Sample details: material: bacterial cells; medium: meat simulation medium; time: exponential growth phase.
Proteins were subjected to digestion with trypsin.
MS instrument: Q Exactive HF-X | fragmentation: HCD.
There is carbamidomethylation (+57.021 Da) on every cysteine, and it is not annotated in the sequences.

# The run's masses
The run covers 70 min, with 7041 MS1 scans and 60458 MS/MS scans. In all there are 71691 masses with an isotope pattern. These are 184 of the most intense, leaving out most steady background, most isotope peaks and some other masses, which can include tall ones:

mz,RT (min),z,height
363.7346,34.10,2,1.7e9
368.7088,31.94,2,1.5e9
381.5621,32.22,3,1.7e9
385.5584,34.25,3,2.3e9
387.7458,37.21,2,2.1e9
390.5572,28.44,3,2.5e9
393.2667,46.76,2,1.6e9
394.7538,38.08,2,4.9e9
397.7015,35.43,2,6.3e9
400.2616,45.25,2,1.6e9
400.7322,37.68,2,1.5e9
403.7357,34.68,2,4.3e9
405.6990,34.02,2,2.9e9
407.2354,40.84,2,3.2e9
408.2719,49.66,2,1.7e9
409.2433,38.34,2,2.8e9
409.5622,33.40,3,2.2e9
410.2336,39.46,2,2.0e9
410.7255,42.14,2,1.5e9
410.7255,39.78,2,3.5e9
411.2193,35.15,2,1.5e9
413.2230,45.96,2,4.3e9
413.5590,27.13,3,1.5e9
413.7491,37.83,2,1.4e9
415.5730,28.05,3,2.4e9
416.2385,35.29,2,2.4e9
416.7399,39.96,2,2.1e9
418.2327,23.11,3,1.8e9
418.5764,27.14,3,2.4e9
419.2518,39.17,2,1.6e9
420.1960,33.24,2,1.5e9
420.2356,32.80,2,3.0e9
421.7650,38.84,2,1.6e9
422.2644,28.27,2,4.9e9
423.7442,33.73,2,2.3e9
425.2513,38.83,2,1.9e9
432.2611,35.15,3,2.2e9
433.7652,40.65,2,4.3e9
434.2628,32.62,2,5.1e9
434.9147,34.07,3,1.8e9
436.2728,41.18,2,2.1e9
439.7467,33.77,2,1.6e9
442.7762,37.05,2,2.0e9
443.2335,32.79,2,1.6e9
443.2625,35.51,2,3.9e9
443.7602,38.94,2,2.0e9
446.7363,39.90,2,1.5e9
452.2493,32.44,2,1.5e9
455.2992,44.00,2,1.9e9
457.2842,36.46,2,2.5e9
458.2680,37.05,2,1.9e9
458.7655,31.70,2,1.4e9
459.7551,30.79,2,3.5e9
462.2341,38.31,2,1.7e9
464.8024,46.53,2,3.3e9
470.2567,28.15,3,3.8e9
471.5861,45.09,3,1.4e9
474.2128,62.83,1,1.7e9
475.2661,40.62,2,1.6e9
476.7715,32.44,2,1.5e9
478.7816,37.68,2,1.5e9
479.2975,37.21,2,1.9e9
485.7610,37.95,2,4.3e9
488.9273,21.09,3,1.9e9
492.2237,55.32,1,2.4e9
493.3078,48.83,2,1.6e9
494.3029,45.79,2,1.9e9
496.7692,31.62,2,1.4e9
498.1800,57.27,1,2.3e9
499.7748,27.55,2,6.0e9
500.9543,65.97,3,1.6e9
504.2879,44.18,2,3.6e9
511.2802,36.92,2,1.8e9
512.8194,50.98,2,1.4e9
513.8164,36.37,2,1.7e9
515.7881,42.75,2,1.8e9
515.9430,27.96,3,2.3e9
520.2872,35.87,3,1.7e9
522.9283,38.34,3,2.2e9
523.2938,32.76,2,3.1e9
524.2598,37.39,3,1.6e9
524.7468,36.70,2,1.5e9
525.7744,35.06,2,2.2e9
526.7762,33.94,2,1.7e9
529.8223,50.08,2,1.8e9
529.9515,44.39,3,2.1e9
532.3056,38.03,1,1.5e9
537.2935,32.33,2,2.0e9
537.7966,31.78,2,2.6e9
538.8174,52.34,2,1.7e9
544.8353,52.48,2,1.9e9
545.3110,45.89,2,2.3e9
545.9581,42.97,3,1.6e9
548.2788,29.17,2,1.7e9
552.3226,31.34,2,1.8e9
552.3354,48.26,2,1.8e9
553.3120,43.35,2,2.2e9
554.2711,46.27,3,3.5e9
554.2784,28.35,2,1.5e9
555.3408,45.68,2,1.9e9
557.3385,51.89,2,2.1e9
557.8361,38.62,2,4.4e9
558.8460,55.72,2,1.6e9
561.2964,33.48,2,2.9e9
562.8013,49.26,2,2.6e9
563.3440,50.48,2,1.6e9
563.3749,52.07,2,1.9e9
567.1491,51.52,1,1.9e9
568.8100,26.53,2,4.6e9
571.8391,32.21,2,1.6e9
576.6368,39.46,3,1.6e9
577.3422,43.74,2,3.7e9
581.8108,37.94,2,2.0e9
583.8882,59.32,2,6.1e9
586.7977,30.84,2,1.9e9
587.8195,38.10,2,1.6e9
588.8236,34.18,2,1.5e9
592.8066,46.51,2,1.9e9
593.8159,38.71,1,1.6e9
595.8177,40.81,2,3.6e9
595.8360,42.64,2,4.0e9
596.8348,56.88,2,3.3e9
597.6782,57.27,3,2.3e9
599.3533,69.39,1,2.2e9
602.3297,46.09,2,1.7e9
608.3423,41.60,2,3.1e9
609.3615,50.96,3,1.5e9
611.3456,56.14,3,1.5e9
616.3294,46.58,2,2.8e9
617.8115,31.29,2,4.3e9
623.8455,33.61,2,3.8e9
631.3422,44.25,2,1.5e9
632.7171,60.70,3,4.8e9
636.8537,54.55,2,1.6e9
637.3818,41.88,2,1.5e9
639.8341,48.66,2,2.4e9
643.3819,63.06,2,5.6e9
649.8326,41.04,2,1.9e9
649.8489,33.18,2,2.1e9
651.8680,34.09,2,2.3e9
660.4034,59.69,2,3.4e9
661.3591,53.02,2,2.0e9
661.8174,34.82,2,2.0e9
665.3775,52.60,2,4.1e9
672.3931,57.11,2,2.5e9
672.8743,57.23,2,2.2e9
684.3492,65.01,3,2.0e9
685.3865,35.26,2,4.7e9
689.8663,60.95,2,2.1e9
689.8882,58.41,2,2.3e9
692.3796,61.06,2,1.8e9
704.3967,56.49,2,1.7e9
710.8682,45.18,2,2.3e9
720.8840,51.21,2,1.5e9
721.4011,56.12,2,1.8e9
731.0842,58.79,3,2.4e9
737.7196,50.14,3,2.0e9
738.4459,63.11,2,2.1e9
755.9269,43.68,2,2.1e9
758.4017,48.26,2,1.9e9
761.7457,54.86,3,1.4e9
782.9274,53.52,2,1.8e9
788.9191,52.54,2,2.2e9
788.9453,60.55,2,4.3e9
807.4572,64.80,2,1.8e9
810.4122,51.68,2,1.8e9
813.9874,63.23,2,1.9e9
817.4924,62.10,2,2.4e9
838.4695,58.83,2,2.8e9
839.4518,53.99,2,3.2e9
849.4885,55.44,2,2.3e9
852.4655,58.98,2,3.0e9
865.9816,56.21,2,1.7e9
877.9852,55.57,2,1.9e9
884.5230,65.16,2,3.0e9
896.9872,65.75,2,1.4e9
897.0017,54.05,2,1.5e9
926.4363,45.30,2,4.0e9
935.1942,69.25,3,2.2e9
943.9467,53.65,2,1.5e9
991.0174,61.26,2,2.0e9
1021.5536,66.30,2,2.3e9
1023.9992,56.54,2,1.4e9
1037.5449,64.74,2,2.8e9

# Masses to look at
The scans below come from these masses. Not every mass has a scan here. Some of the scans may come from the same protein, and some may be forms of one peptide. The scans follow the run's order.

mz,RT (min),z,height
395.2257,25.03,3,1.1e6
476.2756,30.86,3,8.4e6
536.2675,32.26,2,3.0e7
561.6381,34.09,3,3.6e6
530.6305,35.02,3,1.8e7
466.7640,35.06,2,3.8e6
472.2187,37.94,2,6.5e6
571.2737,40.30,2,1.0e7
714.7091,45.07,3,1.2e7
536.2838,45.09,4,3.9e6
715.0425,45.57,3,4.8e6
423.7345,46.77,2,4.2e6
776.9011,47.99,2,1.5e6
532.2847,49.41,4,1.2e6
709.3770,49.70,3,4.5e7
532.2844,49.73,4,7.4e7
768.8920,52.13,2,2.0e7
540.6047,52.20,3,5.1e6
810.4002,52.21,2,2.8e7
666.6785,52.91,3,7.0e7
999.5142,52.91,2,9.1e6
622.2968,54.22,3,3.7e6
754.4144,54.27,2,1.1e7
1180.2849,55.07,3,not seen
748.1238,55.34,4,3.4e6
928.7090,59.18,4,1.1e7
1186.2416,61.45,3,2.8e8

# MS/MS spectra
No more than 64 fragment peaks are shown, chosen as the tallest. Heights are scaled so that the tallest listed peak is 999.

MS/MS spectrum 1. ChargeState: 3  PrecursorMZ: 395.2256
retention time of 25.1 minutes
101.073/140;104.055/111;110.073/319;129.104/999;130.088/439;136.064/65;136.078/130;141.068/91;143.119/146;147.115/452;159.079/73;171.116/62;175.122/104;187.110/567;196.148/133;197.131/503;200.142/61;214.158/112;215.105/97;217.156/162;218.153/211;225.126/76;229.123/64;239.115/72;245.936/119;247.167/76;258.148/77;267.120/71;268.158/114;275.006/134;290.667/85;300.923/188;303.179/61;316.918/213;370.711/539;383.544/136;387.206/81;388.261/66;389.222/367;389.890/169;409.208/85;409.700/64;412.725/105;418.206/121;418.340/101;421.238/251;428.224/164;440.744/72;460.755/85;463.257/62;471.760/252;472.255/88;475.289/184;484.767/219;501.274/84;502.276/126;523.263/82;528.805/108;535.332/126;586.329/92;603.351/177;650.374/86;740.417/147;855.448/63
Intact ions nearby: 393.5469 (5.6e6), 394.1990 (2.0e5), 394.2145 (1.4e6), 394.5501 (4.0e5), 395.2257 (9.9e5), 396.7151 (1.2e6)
Putative peptide: QLTTHQSGLAK
Confidence: confident
Ions assigned: y1-H2O (129.104), y7²⁺ (370.711), y1 (147.115), y1-NH3 (130.088), prec-H2O³⁺ (389.222), immonium H (110.073), y9²⁺ (471.760), y8²⁺ (421.238), y2 (218.153), y5 (475.289), y6 (603.351), y7 (740.417), a1 (101.073), b8-H2O²⁺ (418.206), a2 (214.158), y8-NH3²⁺ (412.725), y6-NH3 (586.329), internal SGL (258.148), b2-NH3 (225.126), y4 (388.261), y2-H2O (200.142)

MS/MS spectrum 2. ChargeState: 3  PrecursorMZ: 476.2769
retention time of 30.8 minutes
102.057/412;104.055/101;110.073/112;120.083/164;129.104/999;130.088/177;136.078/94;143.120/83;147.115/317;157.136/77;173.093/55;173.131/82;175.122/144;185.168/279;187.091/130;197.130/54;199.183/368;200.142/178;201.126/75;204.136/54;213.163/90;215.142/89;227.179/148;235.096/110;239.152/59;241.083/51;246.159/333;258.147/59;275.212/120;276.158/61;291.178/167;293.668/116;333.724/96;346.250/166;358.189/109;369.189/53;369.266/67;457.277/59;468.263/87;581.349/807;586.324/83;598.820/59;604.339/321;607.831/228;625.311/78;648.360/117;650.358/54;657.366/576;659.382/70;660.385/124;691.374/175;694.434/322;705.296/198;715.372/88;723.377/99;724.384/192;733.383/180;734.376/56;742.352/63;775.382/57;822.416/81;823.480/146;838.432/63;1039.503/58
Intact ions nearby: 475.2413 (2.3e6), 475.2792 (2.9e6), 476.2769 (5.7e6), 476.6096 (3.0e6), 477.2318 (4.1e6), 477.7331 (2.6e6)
Putative peptide: IVRPDIEEEAKK
Confidence: confident
Ions assigned: y1-H2O (129.104), b5 (581.349), y11²⁺ (657.366), immonium E (102.057), b6 (694.434), y5 (604.339), y1 (147.115), a2 (185.168), y10²⁺ (607.831), y6 (733.383), internal AK (200.142), y1-NH3 (130.088), b5²⁺ (291.178), y3 (346.250), b7 (823.480), y2 (275.212), y11-H2O²⁺ (648.360), y5-H2O²⁺ (293.668), y6-H2O²⁺ (358.189), b2 (213.163), y6-H2O (715.372), internal VRPD (468.263), y5-H2O (586.324), b3 (369.266), y10-H2O²⁺ (598.820)

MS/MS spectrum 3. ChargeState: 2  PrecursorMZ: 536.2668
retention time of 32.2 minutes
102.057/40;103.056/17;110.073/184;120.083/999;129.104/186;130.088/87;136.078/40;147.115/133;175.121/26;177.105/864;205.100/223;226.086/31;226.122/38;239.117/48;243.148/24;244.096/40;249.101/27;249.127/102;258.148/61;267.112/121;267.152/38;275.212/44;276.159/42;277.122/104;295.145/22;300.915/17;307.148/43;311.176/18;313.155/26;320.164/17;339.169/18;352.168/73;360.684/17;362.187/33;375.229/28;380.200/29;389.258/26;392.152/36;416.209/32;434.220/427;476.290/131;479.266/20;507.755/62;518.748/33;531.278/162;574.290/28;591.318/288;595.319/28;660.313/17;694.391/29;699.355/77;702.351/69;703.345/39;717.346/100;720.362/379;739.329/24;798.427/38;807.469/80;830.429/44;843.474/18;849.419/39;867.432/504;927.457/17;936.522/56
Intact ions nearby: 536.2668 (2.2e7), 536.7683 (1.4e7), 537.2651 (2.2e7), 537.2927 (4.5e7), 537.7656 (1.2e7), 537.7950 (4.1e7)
Putative peptide: GFFEDSNKK
Confidence: confident
Ions assigned: immonium F (120.083), a2 (177.105), y7 (867.432), y7²⁺ (434.220), y6 (720.362), y5 (591.318), b2 (205.100), y1-H2O (129.104), y1 (147.115), y4 (476.290), internal FE (277.122), internal FE-CO (249.127), y1-NH3 (130.088), b3 (352.168), y6-H2O (702.351), y8²⁺ (507.755), y2 (275.212), immonium E (102.057), y7-H2O (849.419), internal FF-CO (267.152), internal FED (392.152), y5-NH3 (574.290), y3 (389.258), internal NK (243.148), internal FF (295.145), y6²⁺ (360.684)

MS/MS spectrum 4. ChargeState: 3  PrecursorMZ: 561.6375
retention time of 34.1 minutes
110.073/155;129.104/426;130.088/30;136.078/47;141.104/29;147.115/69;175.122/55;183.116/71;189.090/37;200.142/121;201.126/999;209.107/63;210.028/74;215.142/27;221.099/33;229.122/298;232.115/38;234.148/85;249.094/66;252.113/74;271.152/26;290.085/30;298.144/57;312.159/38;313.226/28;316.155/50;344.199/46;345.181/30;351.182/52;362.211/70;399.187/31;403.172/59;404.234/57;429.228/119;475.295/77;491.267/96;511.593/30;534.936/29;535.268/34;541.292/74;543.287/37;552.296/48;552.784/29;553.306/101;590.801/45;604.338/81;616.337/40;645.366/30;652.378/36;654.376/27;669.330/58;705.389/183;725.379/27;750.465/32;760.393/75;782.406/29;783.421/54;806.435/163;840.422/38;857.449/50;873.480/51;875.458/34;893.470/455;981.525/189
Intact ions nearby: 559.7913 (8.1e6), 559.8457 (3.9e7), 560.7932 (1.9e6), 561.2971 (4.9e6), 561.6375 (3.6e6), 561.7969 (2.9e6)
Putative peptide: AKLECVPTELHTQR selected as M+1
Confidence: confident
Ions assigned: y8 (981.525), immonium H (110.073), b2 (200.142), y8²⁺ (491.267), y4 (541.292), b2-NH3 (183.116), y3 (404.234), y1 (175.122), y6 (783.421), b3 (313.226), y5 (654.376), y4²⁺ (271.152)

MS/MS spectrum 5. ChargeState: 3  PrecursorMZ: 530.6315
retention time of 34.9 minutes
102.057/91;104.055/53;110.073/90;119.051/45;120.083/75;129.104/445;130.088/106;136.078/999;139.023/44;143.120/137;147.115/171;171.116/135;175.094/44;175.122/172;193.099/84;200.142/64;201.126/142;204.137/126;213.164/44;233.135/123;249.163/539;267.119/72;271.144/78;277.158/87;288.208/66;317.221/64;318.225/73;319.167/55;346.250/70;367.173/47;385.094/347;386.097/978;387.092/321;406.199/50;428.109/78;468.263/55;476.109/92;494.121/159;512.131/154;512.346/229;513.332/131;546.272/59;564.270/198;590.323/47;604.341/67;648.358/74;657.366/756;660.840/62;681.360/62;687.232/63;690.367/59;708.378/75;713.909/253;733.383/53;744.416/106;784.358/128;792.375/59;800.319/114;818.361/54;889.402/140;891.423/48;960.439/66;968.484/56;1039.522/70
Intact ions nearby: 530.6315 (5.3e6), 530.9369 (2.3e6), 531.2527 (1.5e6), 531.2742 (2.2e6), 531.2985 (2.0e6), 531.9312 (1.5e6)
Relative to scan 2, the neutral mass is about 163.06 Da heavier. Recurring here: that scan's y1, y3, y5, y6 and y11²⁺. Moved by the same mass: scan 2's b5 to 744.416 (b6 here).
Putative peptide: YIVRPDIEEEAKK
Confidence: confident
Ions assigned: immonium Y (136.078), y11²⁺ (657.366), a2 (249.163), y1-H2O (129.104), y12²⁺ (713.909), y1 (147.115), y1-NH3 (130.088), b6 (744.416), immonium E (102.057), b2 (277.158), y11-H2O²⁺ (648.358), y3 (346.250), y5 (604.341), internal VRPD (468.263), y6 (733.383)

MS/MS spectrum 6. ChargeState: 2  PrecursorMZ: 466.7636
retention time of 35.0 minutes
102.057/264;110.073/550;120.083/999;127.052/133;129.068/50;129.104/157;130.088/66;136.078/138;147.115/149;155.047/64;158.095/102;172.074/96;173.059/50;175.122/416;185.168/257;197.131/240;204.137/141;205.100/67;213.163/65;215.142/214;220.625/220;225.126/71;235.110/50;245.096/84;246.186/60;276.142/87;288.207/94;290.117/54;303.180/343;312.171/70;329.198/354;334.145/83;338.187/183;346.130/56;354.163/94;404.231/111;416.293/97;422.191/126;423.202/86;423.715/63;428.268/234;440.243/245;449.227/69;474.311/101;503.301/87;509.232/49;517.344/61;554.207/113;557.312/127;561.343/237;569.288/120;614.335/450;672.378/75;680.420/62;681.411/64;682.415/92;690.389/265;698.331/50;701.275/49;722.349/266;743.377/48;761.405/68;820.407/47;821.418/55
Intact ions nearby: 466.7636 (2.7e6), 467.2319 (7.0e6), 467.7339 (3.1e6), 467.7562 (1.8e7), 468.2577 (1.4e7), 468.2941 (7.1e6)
Putative peptide: EIESSVIR
Confidence: confident
Ions assigned: y1 (175.122), y6 (690.389), a1 (102.057), y5 (561.343), a2 (215.142), y1-NH3 (158.095), y4 (474.311), y2 (288.207), y6-H2O (672.378), b2-H2O (225.126)

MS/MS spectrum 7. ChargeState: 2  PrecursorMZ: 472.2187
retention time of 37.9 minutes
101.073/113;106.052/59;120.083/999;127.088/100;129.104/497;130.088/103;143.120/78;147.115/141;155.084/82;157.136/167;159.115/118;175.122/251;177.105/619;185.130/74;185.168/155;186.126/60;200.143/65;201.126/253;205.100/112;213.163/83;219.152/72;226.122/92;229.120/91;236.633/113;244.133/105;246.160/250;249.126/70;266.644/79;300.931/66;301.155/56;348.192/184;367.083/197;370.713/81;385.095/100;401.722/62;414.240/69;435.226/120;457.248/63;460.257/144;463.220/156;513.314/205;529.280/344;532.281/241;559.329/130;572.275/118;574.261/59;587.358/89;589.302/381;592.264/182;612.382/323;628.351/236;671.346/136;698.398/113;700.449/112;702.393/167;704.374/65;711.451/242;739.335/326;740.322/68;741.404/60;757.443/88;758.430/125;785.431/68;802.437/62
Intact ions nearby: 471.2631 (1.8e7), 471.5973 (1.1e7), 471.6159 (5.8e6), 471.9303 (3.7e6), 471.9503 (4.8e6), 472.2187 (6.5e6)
Against scan 3, this peptide measures about 128.10 Da lighter. The peaks in common include scan 3's b2 and y1. Moved by the same mass: that scan's y4 to 348.192 (y3 here), y5 to 463.220 (y4 here), y6 to 592.264 (y5 here), y7 to 739.335 (y6 here).
Putative peptide: GFFEDSNK
Confidence: confident
Ions assigned: immonium F (120.083), a2 (177.105), y1-H2O (129.104), y6 (739.335), y3 (348.192), y5 (592.264), y4 (463.220), y1 (147.115), b2 (205.100), y2-NH3 (244.133), y1-NH3 (130.088)

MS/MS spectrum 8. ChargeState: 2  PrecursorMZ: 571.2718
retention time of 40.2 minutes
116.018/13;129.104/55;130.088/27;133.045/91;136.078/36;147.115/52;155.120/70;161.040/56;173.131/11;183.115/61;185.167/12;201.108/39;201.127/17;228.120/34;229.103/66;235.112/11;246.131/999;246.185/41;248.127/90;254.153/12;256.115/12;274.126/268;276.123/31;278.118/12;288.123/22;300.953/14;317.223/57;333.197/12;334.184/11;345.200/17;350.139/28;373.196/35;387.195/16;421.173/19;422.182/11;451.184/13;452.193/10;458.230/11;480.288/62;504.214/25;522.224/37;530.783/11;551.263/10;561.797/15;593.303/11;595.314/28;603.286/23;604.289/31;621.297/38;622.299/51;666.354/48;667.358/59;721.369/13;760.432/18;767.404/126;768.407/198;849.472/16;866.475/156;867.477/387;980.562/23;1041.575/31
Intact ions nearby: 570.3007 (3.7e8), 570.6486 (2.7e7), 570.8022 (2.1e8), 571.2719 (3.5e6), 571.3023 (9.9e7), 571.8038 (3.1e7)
Putative peptide: YDAAVAMGESK
Confidence: likely
Ions assigned: y1-H2O (129.104), y1 (147.115), y6 (622.299), immonium Y (136.078), y6-H2O (604.289), b3 (350.139), y1-NH3 (130.088), b4 (421.173), y7 (721.369), y5 (551.263)
Further peaks fit a co-eluting peptide: CIVTADYAVK (2+), giving y2 (246.185), b2 (274.126), y3 (317.223), b3 (373.196), y4 (480.288), y5 (595.314), y6 (666.354), y7 (767.404), y8 (866.475)

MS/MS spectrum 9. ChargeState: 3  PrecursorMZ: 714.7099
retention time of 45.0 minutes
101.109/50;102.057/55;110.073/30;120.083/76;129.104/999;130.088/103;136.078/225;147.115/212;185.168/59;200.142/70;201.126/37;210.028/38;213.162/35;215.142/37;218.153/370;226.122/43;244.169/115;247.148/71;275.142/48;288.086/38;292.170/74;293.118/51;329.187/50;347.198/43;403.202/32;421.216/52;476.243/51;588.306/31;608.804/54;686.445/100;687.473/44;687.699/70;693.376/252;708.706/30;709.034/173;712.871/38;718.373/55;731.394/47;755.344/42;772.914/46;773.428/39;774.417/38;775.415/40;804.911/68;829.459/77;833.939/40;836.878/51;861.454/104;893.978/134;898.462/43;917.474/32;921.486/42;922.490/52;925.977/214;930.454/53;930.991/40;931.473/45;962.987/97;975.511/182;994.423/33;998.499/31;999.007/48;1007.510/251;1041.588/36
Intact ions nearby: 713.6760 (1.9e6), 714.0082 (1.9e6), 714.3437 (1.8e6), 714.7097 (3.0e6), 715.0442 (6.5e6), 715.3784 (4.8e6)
Putative peptide: KYEIM[Oxidation]YIVRPDIEEEAK
Confidence: confident
Ions assigned: y1-H2O (129.104), y2 (218.153), prec-CH4SO³⁺ (693.376), y16²⁺ (1007.510), immonium Y (136.078), y15²⁺ (925.977), y1 (147.115), y16-CH4SO²⁺ (975.511), prec-NH3³⁺ (709.034), y15-CH4SO²⁺ (893.978), y14²⁺ (861.454), y1-NH3 (130.088), b15²⁺ (962.987), y14-CH4SO²⁺ (829.459), b2 (292.170), y2-H2O (200.142), y13²⁺ (804.911), internal IV-CO (185.168), immonium E (102.057), y6 (718.373), y8 (930.454), b3 (421.216), internal YE (293.118), y4 (476.243), a1 (101.109), y3-H2O (329.187), b16²⁺ 13C (999.007), b2-NH3 (275.142), y12²⁺ (731.394), y13-CH4SO²⁺ (772.914), b14²⁺ (898.462), y3 (347.198), b13²⁺ (833.939), b11²⁺ (712.871), y2-NH3 (201.126), internal IV (213.162), b3-H2O (403.202), b16²⁺ (998.499), prec-H2O³⁺ (708.706)

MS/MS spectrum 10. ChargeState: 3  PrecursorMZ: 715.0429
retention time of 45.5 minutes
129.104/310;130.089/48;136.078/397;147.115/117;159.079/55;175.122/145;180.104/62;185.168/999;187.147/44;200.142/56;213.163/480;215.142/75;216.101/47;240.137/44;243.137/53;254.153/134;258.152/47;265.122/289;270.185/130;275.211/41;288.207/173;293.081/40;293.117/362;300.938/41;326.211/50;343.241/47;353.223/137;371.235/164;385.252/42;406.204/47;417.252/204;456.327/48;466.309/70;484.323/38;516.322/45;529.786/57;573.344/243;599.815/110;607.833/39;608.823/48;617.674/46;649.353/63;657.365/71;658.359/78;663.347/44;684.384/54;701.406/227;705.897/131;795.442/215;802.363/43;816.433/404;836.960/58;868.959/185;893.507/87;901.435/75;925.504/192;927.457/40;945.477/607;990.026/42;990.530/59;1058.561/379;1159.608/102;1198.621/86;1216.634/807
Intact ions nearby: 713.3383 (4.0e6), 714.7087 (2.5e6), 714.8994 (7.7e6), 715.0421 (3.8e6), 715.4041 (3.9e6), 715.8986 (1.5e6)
Putative peptide: YEIM[Oxidation]YIVRPDIEEEAKK selected as M+1
Confidence: confident
Ions assigned: immonium Y (136.078), y9 (1058.561), b2 (293.117), y1-H2O (129.104), a2 (265.122), y13²⁺ (795.442), y15²⁺ (925.504), y14²⁺ (868.959), y1 (147.115), y15-CH4SO²⁺ (893.507), y11²⁺ (657.365), y16²⁺ 13C (990.530), y14-CH4SO²⁺ (836.960), y1-NH3 (130.089), b3 (406.204), y16²⁺ (990.026), y2 (275.211), y10²⁺ (607.833)

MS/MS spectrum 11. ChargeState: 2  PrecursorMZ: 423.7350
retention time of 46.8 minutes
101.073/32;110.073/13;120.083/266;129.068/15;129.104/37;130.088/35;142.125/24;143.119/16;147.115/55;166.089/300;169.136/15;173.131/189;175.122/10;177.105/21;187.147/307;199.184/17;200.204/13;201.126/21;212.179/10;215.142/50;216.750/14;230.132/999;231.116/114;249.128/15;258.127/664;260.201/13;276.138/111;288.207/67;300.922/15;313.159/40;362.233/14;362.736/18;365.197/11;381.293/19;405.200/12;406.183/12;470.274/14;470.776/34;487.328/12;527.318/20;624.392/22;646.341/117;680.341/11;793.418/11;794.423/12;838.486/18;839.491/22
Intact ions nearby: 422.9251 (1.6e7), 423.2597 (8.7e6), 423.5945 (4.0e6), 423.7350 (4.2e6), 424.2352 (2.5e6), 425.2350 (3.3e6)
Putative peptide: SIGWDLR
Confidence: probable
Ions assigned: a2 (173.131), y5 (646.341), y2 (288.207), b2 (201.126), y1 (175.122)

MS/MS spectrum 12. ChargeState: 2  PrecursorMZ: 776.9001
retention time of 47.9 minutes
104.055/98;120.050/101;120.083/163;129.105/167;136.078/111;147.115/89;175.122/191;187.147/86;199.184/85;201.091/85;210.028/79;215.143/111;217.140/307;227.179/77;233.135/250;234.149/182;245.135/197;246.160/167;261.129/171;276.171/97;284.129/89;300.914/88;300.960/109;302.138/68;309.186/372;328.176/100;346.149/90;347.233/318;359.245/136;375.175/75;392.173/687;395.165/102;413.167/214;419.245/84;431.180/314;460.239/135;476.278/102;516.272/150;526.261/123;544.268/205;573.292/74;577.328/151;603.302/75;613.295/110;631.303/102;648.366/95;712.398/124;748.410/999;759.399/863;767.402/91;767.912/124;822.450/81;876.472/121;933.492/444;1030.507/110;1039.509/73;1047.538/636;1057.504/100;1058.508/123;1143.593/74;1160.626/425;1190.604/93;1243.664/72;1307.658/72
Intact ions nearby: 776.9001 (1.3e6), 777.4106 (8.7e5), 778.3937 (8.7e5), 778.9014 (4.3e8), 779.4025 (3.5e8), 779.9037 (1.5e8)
Putative peptide: MLM[Oxidation]INGQPYEIAR selected as M+1
Confidence: probable
Alternative assignments: M[Oxidation]LMINGQPYEIAR selected as M+1 [unlikely]
The fragments leave the site open.
Ions assigned (best match): y6 (748.410), b3 (392.173), y9 (1047.538), y8 (933.492), y10 (1160.626), a2 (217.140), internal LM[Oxidation]-CO (233.135), b2 (245.135), y1 (175.122), internal LM[Oxidation] (261.129), y2 (246.160), y3 (359.245), y7 (876.472), immonium Y (136.078), y9-NH3 (1030.507), b3-CH4SO (328.176), immonium M (104.055), internal M[Oxidation]IN (375.175), y10-NH3 (1143.593), y11-CH4SO (1243.664), y11 (1307.658)

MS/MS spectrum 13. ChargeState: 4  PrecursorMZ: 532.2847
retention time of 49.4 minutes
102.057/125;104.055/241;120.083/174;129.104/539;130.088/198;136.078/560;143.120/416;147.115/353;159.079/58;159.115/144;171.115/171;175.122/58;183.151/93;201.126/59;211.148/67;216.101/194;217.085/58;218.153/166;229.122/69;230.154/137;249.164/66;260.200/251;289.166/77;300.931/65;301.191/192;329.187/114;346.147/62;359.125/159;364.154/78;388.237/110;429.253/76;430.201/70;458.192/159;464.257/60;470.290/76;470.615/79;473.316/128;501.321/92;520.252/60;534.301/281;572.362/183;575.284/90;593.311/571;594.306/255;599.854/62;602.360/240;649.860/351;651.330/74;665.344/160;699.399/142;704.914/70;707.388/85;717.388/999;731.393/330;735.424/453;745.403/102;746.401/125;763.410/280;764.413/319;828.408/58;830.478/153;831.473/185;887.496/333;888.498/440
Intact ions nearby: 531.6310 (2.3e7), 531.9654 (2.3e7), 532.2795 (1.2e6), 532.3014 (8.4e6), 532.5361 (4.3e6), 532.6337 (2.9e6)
Relative to scan 9, this peptide measures about 16.00 Da lighter. The peaks in common include scan 9's y1, y2 and y12²⁺.
Putative peptide: KYEIMYIVRPDIEEEAK
Confidence: probable
Ions assigned: immonium Y (136.078), y1-H2O (129.104), y1 (147.115), y11²⁺ (649.860), y12²⁺ (731.393), b4 (534.301), immonium M (104.055), y1-NH3 (130.088), y2 (218.153), b5 (665.344), immonium E (102.057), y3-H2O (329.187), y2-NH3 (201.126), b6 (828.408)
Further peaks fit a co-eluting peptide: TKFSELGLDENVLK (3+), giving b2 (230.154), y2 (260.200), b4 (464.257), y4 (473.316), y5 (602.360), y6 (717.388), b7 (763.410), y7 (830.478), y8 (887.496)

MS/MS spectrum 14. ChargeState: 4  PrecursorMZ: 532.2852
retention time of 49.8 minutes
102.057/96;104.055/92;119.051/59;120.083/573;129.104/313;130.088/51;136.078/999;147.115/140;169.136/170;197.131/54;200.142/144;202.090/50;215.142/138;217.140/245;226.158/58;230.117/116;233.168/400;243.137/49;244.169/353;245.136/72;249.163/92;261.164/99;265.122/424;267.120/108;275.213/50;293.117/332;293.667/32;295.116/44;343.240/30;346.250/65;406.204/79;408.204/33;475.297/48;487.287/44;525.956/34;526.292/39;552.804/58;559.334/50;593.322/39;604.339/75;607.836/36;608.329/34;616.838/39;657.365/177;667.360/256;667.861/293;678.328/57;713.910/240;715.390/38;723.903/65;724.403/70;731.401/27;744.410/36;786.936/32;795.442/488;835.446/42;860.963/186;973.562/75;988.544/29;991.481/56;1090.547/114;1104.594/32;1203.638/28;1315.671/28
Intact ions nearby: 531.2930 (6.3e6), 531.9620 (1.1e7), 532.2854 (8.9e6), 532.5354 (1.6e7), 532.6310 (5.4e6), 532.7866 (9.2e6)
Against scan 5, this peptide measures about 536.24 Da heavier. Recurring here: that scan's y1, y3, y5, y11²⁺ and y12²⁺.
Putative peptide: YEIMYIVRPDIEEEAKK
Confidence: confident
Ions assigned: immonium Y (136.078), y13²⁺ (795.442), a2 (265.122), b2 (293.117), y1-H2O (129.104), internal IM-CO (217.140), y12²⁺ (713.910), y14²⁺ (860.963), y11²⁺ (657.365), internal AK (200.142), y1 (147.115), internal EI-CO (215.142), internal MY-CO (267.120), immonium E (102.057), immonium M (104.055), b3 (406.204), y5 (604.339), internal IM (245.136), y3 (346.250), y1-NH3 (130.088), y2 (275.213), internal EI (243.137), y4 (475.297), internal MY (295.116), y10²⁺ (607.836), internal IMY (408.204), y5-H2O²⁺ (293.667), y13-NH3²⁺ (786.936)

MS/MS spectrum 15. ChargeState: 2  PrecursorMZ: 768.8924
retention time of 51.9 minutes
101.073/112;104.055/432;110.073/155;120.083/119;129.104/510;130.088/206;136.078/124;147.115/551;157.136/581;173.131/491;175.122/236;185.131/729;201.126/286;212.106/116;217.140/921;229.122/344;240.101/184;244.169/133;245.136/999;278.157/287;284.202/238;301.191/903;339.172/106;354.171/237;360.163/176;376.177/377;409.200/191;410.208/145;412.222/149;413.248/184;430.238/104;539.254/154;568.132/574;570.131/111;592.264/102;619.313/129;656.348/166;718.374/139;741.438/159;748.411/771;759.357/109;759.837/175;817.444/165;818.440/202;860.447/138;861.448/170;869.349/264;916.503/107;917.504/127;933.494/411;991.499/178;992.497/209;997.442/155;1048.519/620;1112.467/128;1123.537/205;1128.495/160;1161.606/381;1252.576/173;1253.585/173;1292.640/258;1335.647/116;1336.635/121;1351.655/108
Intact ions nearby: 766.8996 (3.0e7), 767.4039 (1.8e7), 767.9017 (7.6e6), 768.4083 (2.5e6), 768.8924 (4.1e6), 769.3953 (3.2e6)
Putative peptide: MLMIN[Deamidated]GQPYEIAR
Confidence: confident
Ions assigned: b2 (245.136), a2 (217.140), y6 (748.411), y9 (1048.519), immonium M (104.055), y8 (933.494), y10 (1161.606), b3 (376.177), y11 (1292.640), y1 (175.122), internal MIN[Deamidated] (360.163), immonium Y (136.078), immonium Q (101.073)

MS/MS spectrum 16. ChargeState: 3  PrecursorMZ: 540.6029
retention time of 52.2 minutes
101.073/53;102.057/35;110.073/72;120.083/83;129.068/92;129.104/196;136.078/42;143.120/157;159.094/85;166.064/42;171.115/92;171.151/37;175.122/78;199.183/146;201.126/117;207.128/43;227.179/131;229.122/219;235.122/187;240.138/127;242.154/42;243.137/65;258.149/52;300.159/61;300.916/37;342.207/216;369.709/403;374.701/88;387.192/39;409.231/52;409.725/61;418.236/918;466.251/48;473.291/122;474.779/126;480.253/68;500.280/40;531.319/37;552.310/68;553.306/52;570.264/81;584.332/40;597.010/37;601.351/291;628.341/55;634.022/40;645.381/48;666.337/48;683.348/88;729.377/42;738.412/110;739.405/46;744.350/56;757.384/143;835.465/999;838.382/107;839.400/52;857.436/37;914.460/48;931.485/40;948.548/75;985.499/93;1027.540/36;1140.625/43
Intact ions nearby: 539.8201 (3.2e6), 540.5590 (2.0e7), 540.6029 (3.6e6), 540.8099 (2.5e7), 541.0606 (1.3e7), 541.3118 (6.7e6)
Putative peptide: KYDYIVGDWGFEK
Confidence: probable
Ions assigned: y1-H2O (129.104), y7 (838.382), b5 (683.348), immonium W (159.094), immonium F (120.083), b4 (570.264), y4 (480.253), y2-H2O (258.149), y5 (666.337), immonium Y (136.078), immonium E (102.057)

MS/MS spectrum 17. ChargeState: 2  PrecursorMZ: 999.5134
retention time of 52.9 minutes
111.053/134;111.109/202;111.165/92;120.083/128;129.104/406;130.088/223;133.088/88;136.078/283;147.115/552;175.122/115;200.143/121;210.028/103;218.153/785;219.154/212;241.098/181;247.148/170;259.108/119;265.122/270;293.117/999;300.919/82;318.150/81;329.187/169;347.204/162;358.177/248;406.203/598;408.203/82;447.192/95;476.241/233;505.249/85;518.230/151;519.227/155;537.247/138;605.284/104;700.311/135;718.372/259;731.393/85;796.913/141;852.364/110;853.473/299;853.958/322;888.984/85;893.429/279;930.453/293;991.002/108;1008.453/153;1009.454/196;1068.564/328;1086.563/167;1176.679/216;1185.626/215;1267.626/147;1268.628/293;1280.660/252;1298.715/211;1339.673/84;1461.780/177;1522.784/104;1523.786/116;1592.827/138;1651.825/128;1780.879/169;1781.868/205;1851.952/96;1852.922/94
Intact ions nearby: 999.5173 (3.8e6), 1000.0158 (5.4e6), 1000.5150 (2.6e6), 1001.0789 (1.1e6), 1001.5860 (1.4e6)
Compared with scan 13, the neutral mass is about 128.10 Da lighter. Shared peaks include that scan's y1, y2 and y12²⁺. Shifted by that mass: that scan's b4 to 406.203 (b3 here), b5 to 537.247 (b4 here), b6 to 700.311 (b5 here).
Putative peptide: YEIMYIVRPDIEEEAK
Confidence: confident
Ions assigned: b2 (293.117), y2 (218.153), b3 (406.203), y1 (147.115), y1-H2O (129.104), b8 (1068.564), y8 (930.453), immonium Y (136.078), a2 (265.122), y6 (718.372), b10 (1280.660), y4 (476.241), y1-NH3 (130.088), y10 (1185.626), y11 (1298.715), b14 13C (1781.868), y12 (1461.780), b14 (1780.879), y3-H2O (329.187), y9 (1086.563), y13²⁺ (796.913), y13 (1592.827), b4 (537.247), b5 (700.311), b13 (1651.825), y2-H2O (200.143), b12 13C (1523.786), prec-NH3²⁺ (991.002), y5 (605.284), b12 (1522.784), y12²⁺ (731.393), internal IMY (408.203)

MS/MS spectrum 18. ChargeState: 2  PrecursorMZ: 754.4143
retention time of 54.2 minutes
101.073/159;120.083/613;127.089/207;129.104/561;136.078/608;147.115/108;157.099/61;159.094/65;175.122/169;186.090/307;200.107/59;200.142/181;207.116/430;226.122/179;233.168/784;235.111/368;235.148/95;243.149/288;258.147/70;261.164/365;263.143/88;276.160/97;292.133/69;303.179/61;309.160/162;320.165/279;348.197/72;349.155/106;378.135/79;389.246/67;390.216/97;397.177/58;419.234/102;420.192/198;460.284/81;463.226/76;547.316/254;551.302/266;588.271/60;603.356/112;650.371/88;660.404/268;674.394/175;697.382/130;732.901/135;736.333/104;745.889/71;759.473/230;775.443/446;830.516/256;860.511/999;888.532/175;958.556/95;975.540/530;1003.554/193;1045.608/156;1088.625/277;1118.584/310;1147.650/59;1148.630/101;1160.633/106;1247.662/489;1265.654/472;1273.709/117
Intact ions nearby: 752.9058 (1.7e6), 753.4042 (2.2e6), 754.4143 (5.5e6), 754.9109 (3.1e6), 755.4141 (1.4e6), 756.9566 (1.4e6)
Putative peptide: LFSDSQAVISAIEK
Confidence: confident
Ions assigned: a2 (233.168), immonium F (120.083), y1-H2O (129.104), y12 (1247.662), b2 (261.164), y6 (660.404), y8 (830.516), y5 (547.316), y7 (759.473), immonium Q (101.073), y10 (1045.608), y1 (147.115), y11 (1160.633), y2 (276.160), y4 (460.284), b4 (463.226), b3 (348.197), y2-H2O (258.147), y3 (389.246)

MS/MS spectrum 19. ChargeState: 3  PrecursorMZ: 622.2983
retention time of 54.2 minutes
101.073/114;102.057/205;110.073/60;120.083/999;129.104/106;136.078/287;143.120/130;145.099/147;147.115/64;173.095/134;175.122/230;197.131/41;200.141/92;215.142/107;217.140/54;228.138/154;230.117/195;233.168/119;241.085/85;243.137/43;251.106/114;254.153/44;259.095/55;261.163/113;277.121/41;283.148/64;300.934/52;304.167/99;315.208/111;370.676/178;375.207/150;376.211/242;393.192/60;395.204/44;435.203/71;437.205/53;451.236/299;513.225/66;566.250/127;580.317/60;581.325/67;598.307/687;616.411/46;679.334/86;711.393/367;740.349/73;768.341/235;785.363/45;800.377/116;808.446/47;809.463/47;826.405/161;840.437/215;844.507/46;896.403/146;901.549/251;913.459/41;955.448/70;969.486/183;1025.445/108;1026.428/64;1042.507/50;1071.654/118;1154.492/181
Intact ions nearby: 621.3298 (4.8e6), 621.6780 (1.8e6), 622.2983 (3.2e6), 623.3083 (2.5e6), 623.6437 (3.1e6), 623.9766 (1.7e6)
Putative peptide: DYREGFQEEIFFER
Confidence: confident
Ions assigned: immonium F (120.083), y4 (598.307), y5 (711.393), y3 (451.236), immonium Y (136.078), b6 (768.341), y1 (175.122), y6 (840.437), immonium E (102.057), y7 (969.486), b9 (1154.492), b7 (896.403), internal IF-CO (233.168), immonium Q (101.073), a2 (251.106), internal IF (261.163), b8 (1025.445), internal EI-CO (215.142), y2 (304.167), internal EE-H2O (241.085), a6 (740.349), b3 (435.203), b8²⁺ (513.225), internal EE (259.095), internal EI (243.137), internal FE (277.121)

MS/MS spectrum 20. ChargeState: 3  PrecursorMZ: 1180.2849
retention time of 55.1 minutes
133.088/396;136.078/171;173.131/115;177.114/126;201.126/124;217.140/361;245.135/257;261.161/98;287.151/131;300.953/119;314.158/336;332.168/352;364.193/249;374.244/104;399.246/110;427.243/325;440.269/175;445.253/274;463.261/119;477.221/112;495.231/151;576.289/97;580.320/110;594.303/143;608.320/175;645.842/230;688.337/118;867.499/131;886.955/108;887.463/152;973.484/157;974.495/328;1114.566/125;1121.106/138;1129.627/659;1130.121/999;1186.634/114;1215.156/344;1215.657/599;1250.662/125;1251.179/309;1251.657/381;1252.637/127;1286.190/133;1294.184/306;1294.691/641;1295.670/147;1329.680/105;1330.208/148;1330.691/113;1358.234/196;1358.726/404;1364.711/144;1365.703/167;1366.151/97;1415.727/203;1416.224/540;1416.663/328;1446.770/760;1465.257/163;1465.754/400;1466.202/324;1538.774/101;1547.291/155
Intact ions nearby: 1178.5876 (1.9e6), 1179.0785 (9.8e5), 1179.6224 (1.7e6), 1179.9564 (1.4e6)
Putative peptide: MISLYVDGASAGNPGNSGIGVVILHNNQQQQLNK selected as M+2
Confidence: unlikely
Alternative assignments: MISLYVDGASAGN[Deamidated]PGNSGIGVVILHNNQQQQLNK selected as M+1 [unlikely]; MISLYVDGASAGNPGN[Deamidated]SGIGVVILHNNQQQQLNK selected as M+1 [unlikely]; MISLYVDGASAGNPGNSGIGVVILHNNQQQ[Deamidated]QLNK selected as M+1 [unlikely]
A deamidated peptide is hard to tell from a heavier isotope of the unmodified one.
Ions assigned (best match): y21²⁺ 13C (1130.121), y21²⁺ (1129.627), y25²⁺ 13C (1294.691), y23²⁺ 13C (1215.657), y28²⁺ 13C (1416.224), y27²⁺ 13C (1358.726), y29²⁺ 13C (1465.754), a2 (217.140), b3 (332.168), y23²⁺ (1215.156), b3-H2O (314.158), b15-NH3 (1416.663), b4-H2O (427.243), y25²⁺ (1294.184), b4 (445.253), b2 (245.135), internal SLY (364.193), y28²⁺ (1415.727), y27²⁺ (1358.234), b5 (608.320), immonium Y (136.078), y11 13C (1365.703), y29²⁺ (1465.257), y11 (1364.711), y21-NH3²⁺ (1121.106), y9 (1114.566), y24²⁺ (1250.662), internal SLYV (463.261), y22²⁺ (1186.634), a5 (580.320), y26²⁺ (1329.680), y3 (374.244), y2 (261.161)

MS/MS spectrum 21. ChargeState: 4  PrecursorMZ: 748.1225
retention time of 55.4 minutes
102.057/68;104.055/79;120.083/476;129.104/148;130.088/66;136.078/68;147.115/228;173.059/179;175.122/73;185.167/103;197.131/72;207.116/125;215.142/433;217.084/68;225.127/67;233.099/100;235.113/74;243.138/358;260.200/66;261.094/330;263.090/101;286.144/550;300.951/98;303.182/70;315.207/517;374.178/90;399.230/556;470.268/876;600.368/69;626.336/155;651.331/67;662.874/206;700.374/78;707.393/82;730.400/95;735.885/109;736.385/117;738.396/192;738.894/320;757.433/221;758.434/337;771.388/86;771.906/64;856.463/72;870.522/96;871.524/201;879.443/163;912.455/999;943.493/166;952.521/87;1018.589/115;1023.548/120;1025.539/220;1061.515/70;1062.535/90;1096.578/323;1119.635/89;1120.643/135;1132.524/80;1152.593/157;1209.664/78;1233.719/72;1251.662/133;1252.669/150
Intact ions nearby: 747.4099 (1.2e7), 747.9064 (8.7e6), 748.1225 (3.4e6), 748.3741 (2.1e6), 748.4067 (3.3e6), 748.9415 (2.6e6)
Putative peptide: no reliable match

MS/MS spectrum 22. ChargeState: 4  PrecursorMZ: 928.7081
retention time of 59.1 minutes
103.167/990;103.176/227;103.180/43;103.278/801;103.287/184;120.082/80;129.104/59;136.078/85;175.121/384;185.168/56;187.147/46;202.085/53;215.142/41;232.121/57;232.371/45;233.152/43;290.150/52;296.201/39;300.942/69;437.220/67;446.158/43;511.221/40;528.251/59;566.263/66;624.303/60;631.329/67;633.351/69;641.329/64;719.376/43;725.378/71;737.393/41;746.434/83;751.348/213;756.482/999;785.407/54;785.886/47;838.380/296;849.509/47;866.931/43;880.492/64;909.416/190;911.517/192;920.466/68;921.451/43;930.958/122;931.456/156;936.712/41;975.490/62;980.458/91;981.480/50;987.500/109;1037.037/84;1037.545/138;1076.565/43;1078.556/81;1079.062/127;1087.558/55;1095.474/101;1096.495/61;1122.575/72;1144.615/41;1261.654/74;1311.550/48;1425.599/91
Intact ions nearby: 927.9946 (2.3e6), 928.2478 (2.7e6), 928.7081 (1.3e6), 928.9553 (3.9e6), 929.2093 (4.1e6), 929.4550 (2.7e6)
Putative peptide: RLAYEINDFKDGFYQLVTINSEDAASGQEFDR
Confidence: confident
Ions assigned: y1 (175.121), y7 (838.380), y6 (751.348), y8 (909.416), b15²⁺ 13C (931.456), b17²⁺ 13C (1037.545), b18-NH3²⁺ (1079.062), b15²⁺ (930.958), b16²⁺ (987.500), y10 (1095.474), y9 (980.458), y13 (1425.599), immonium Y (136.078), b17²⁺ (1037.037), b6 (746.434), b18-H2O²⁺ (1078.556), immonium F (120.082), b9 (1122.575), b18³⁺ (725.378), b5 (633.351), y3 (437.220), y4 (566.263), b8 (975.490), b18²⁺ (1087.558), b13²⁺ (785.407), y2 (290.150), y18-H2O²⁺ (981.480), y12 (1311.550), internal NSED (446.158), b14²⁺ (866.931)

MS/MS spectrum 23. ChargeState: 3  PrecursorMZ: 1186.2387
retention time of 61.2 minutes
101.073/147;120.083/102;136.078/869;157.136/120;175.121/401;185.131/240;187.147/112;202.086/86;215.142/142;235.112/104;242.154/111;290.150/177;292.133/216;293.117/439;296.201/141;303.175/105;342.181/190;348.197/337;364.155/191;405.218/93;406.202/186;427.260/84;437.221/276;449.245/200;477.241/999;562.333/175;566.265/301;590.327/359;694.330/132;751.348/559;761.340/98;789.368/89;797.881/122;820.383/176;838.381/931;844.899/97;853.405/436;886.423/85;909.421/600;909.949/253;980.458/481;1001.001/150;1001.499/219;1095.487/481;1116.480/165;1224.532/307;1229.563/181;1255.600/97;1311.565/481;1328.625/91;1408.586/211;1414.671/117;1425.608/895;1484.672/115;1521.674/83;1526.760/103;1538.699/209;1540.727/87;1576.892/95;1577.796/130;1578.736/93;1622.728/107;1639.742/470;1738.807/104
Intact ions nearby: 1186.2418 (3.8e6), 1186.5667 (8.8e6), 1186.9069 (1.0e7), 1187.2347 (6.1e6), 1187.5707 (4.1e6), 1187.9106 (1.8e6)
Compared with scan 22, the neutral mass is about 155.11 Da lighter. The peaks in common include scan 22's y4, y6, y7, y8, y9, y10, y12 and y13. Moved by the same mass, divided by the ion's charge: scan 22's b8 to 820.383 (b7 here), b14²⁺ to 789.368 (b13²⁺ here), b15²⁺ to 853.405 (b14²⁺ here), b16²⁺ to 909.949 (b15²⁺ here).
Putative peptide: LAYEIN[Deamidated]DFKDGFYQLVTINSEDAASGQEFDR
Confidence: probable
Ions assigned: b4 (477.241), y7 (838.381), y13 (1425.608), immonium Y (136.078), y8 (909.421), y6 (751.348), y12 (1311.565), y9 (980.458), y10 (1095.487), y15 (1639.742), internal YE (293.117), b14²⁺ (853.405), y1 (175.121), b5 (590.327), b3 (348.197), y11 (1224.532), y4 (566.265), y3 (437.221), b15²⁺ (909.949), b2 (185.131), b17-NH3²⁺ (1001.499), internal YQ (292.133), y13-NH3 (1408.586), y14 (1538.699), a4 (449.245), internal AYE (364.155), internal YEI (406.202), y2 (290.150), b7 (820.383), a5 (562.333), b17-H2O²⁺ (1001.001), immonium Q (101.073), internal TI (215.142), y5 (694.330), a2 (157.136), b12 (1414.671), internal TI-CO (187.147), internal QL (242.154), y15-NH3 (1622.728), y16 (1738.807), internal AY (235.112), immonium F (120.083), y14-NH3²⁺ (761.340), internal YQL (405.218), b13²⁺ (789.368), y27²⁺ (1540.727), internal NS (202.086), y14-NH3 (1521.674)

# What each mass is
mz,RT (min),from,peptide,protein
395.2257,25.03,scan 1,QLTTHQSGLAK,Beta-lactamase-related domain-containing protein (A0A1D2LFV7)
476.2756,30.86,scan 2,IVRPDIEEEAKK,rpsF
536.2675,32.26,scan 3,GFFEDSNKK,DUF1027 domain-containing protein (A0A1D2LL36)
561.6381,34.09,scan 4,AKLECVPTELHTQR selected as M+1,Beta-lactamase-related domain-containing protein (A0A1D2LFV7)
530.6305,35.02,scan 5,YIVRPDIEEEAKK,rpsF
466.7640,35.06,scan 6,EIESSVIR,rnhA
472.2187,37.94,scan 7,GFFEDSNK,DUF1027 domain-containing protein (A0A1D2LL36)
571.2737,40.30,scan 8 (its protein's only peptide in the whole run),YDAAVAMGESK (uncertain),"Cellobiose phosphorylase (A0AB35FZR4), if the peptide is right (rests on one peptide)"
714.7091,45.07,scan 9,KYEIM[Oxidation]YIVRPDIEEEAK,rpsF
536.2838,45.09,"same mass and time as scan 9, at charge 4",KYEIM[Oxidation]YIVRPDIEEEAK,rpsF
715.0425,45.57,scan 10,YEIM[Oxidation]YIVRPDIEEEAKK selected as M+1,rpsF
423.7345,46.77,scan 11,SIGWDLR,Beta-lactamase-related domain-containing protein (A0A1D2LFV7)
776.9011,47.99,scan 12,MLM[Oxidation]INGQPYEIAR selected as M+1 (site uncertain),DUF1027 domain-containing protein (A0A1D2LL36)
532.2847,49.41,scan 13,KYEIMYIVRPDIEEEAK,rpsF
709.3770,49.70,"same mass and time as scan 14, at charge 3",YEIMYIVRPDIEEEAKK,rpsF
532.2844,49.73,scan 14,YEIMYIVRPDIEEEAKK,rpsF
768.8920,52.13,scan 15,MLMIN[Deamidated]GQPYEIAR,DUF1027 domain-containing protein (A0A1D2LL36)
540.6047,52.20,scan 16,KYDYIVGDWGFEK,DUF1027 domain-containing protein (A0A1D2LL36)
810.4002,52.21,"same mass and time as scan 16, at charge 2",KYDYIVGDWGFEK,DUF1027 domain-containing protein (A0A1D2LL36)
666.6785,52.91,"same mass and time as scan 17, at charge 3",YEIMYIVRPDIEEEAK,rpsF
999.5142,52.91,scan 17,YEIMYIVRPDIEEEAK,rpsF
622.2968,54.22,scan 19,DYREGFQEEIFFER,DUF1027 domain-containing protein (A0A1D2LL36)
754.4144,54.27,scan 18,LFSDSQAVISAIEK,rnhA
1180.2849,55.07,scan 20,MISLYVDGASAGNPGNSGIGVVILHNNQQQQLNK selected as M+2 (only a guess),"rnhA, if the peptide is right"
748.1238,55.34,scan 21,unknown,-
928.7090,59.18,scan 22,RLAYEINDFKDGFYQLVTINSEDAASGQEFDR,rpsF
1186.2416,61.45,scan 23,LAYEIN[Deamidated]DFKDGFYQLVTINSEDAASGQEFDR,rpsF

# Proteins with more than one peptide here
- Scans 1, 4 and 11: 3 peptides of Beta-lactamase-related domain-containing protein (CNY62_10170, A0A1D2LFV7). These scans cover residues 99-109, 186-199 and 267-273 of its 332 residues.
- Scans 2, 5, 9, 10, 13, 14, 17, 22 and 23: 7 peptides of Small ribosomal subunit protein bS6 (rpsF, A0A1D2L7S2). These scans cover residues 3-20 and 46-77 of its 96 residues.
- Scans 3, 7, 12, 15, 16 and 19: 5 peptides of DUF1027 domain-containing protein (BTBSAS_10106, A0A1D2LL36). These scans cover residues 1-27, 34-46 and 51-59 of its 135 residues.
- Scans 6 and 18: 2 peptides of Ribonuclease HI (rnhA, A0A1D2LZY4). These scans cover residues 58-79 of its 130 residues. Scan 20 may belong here too.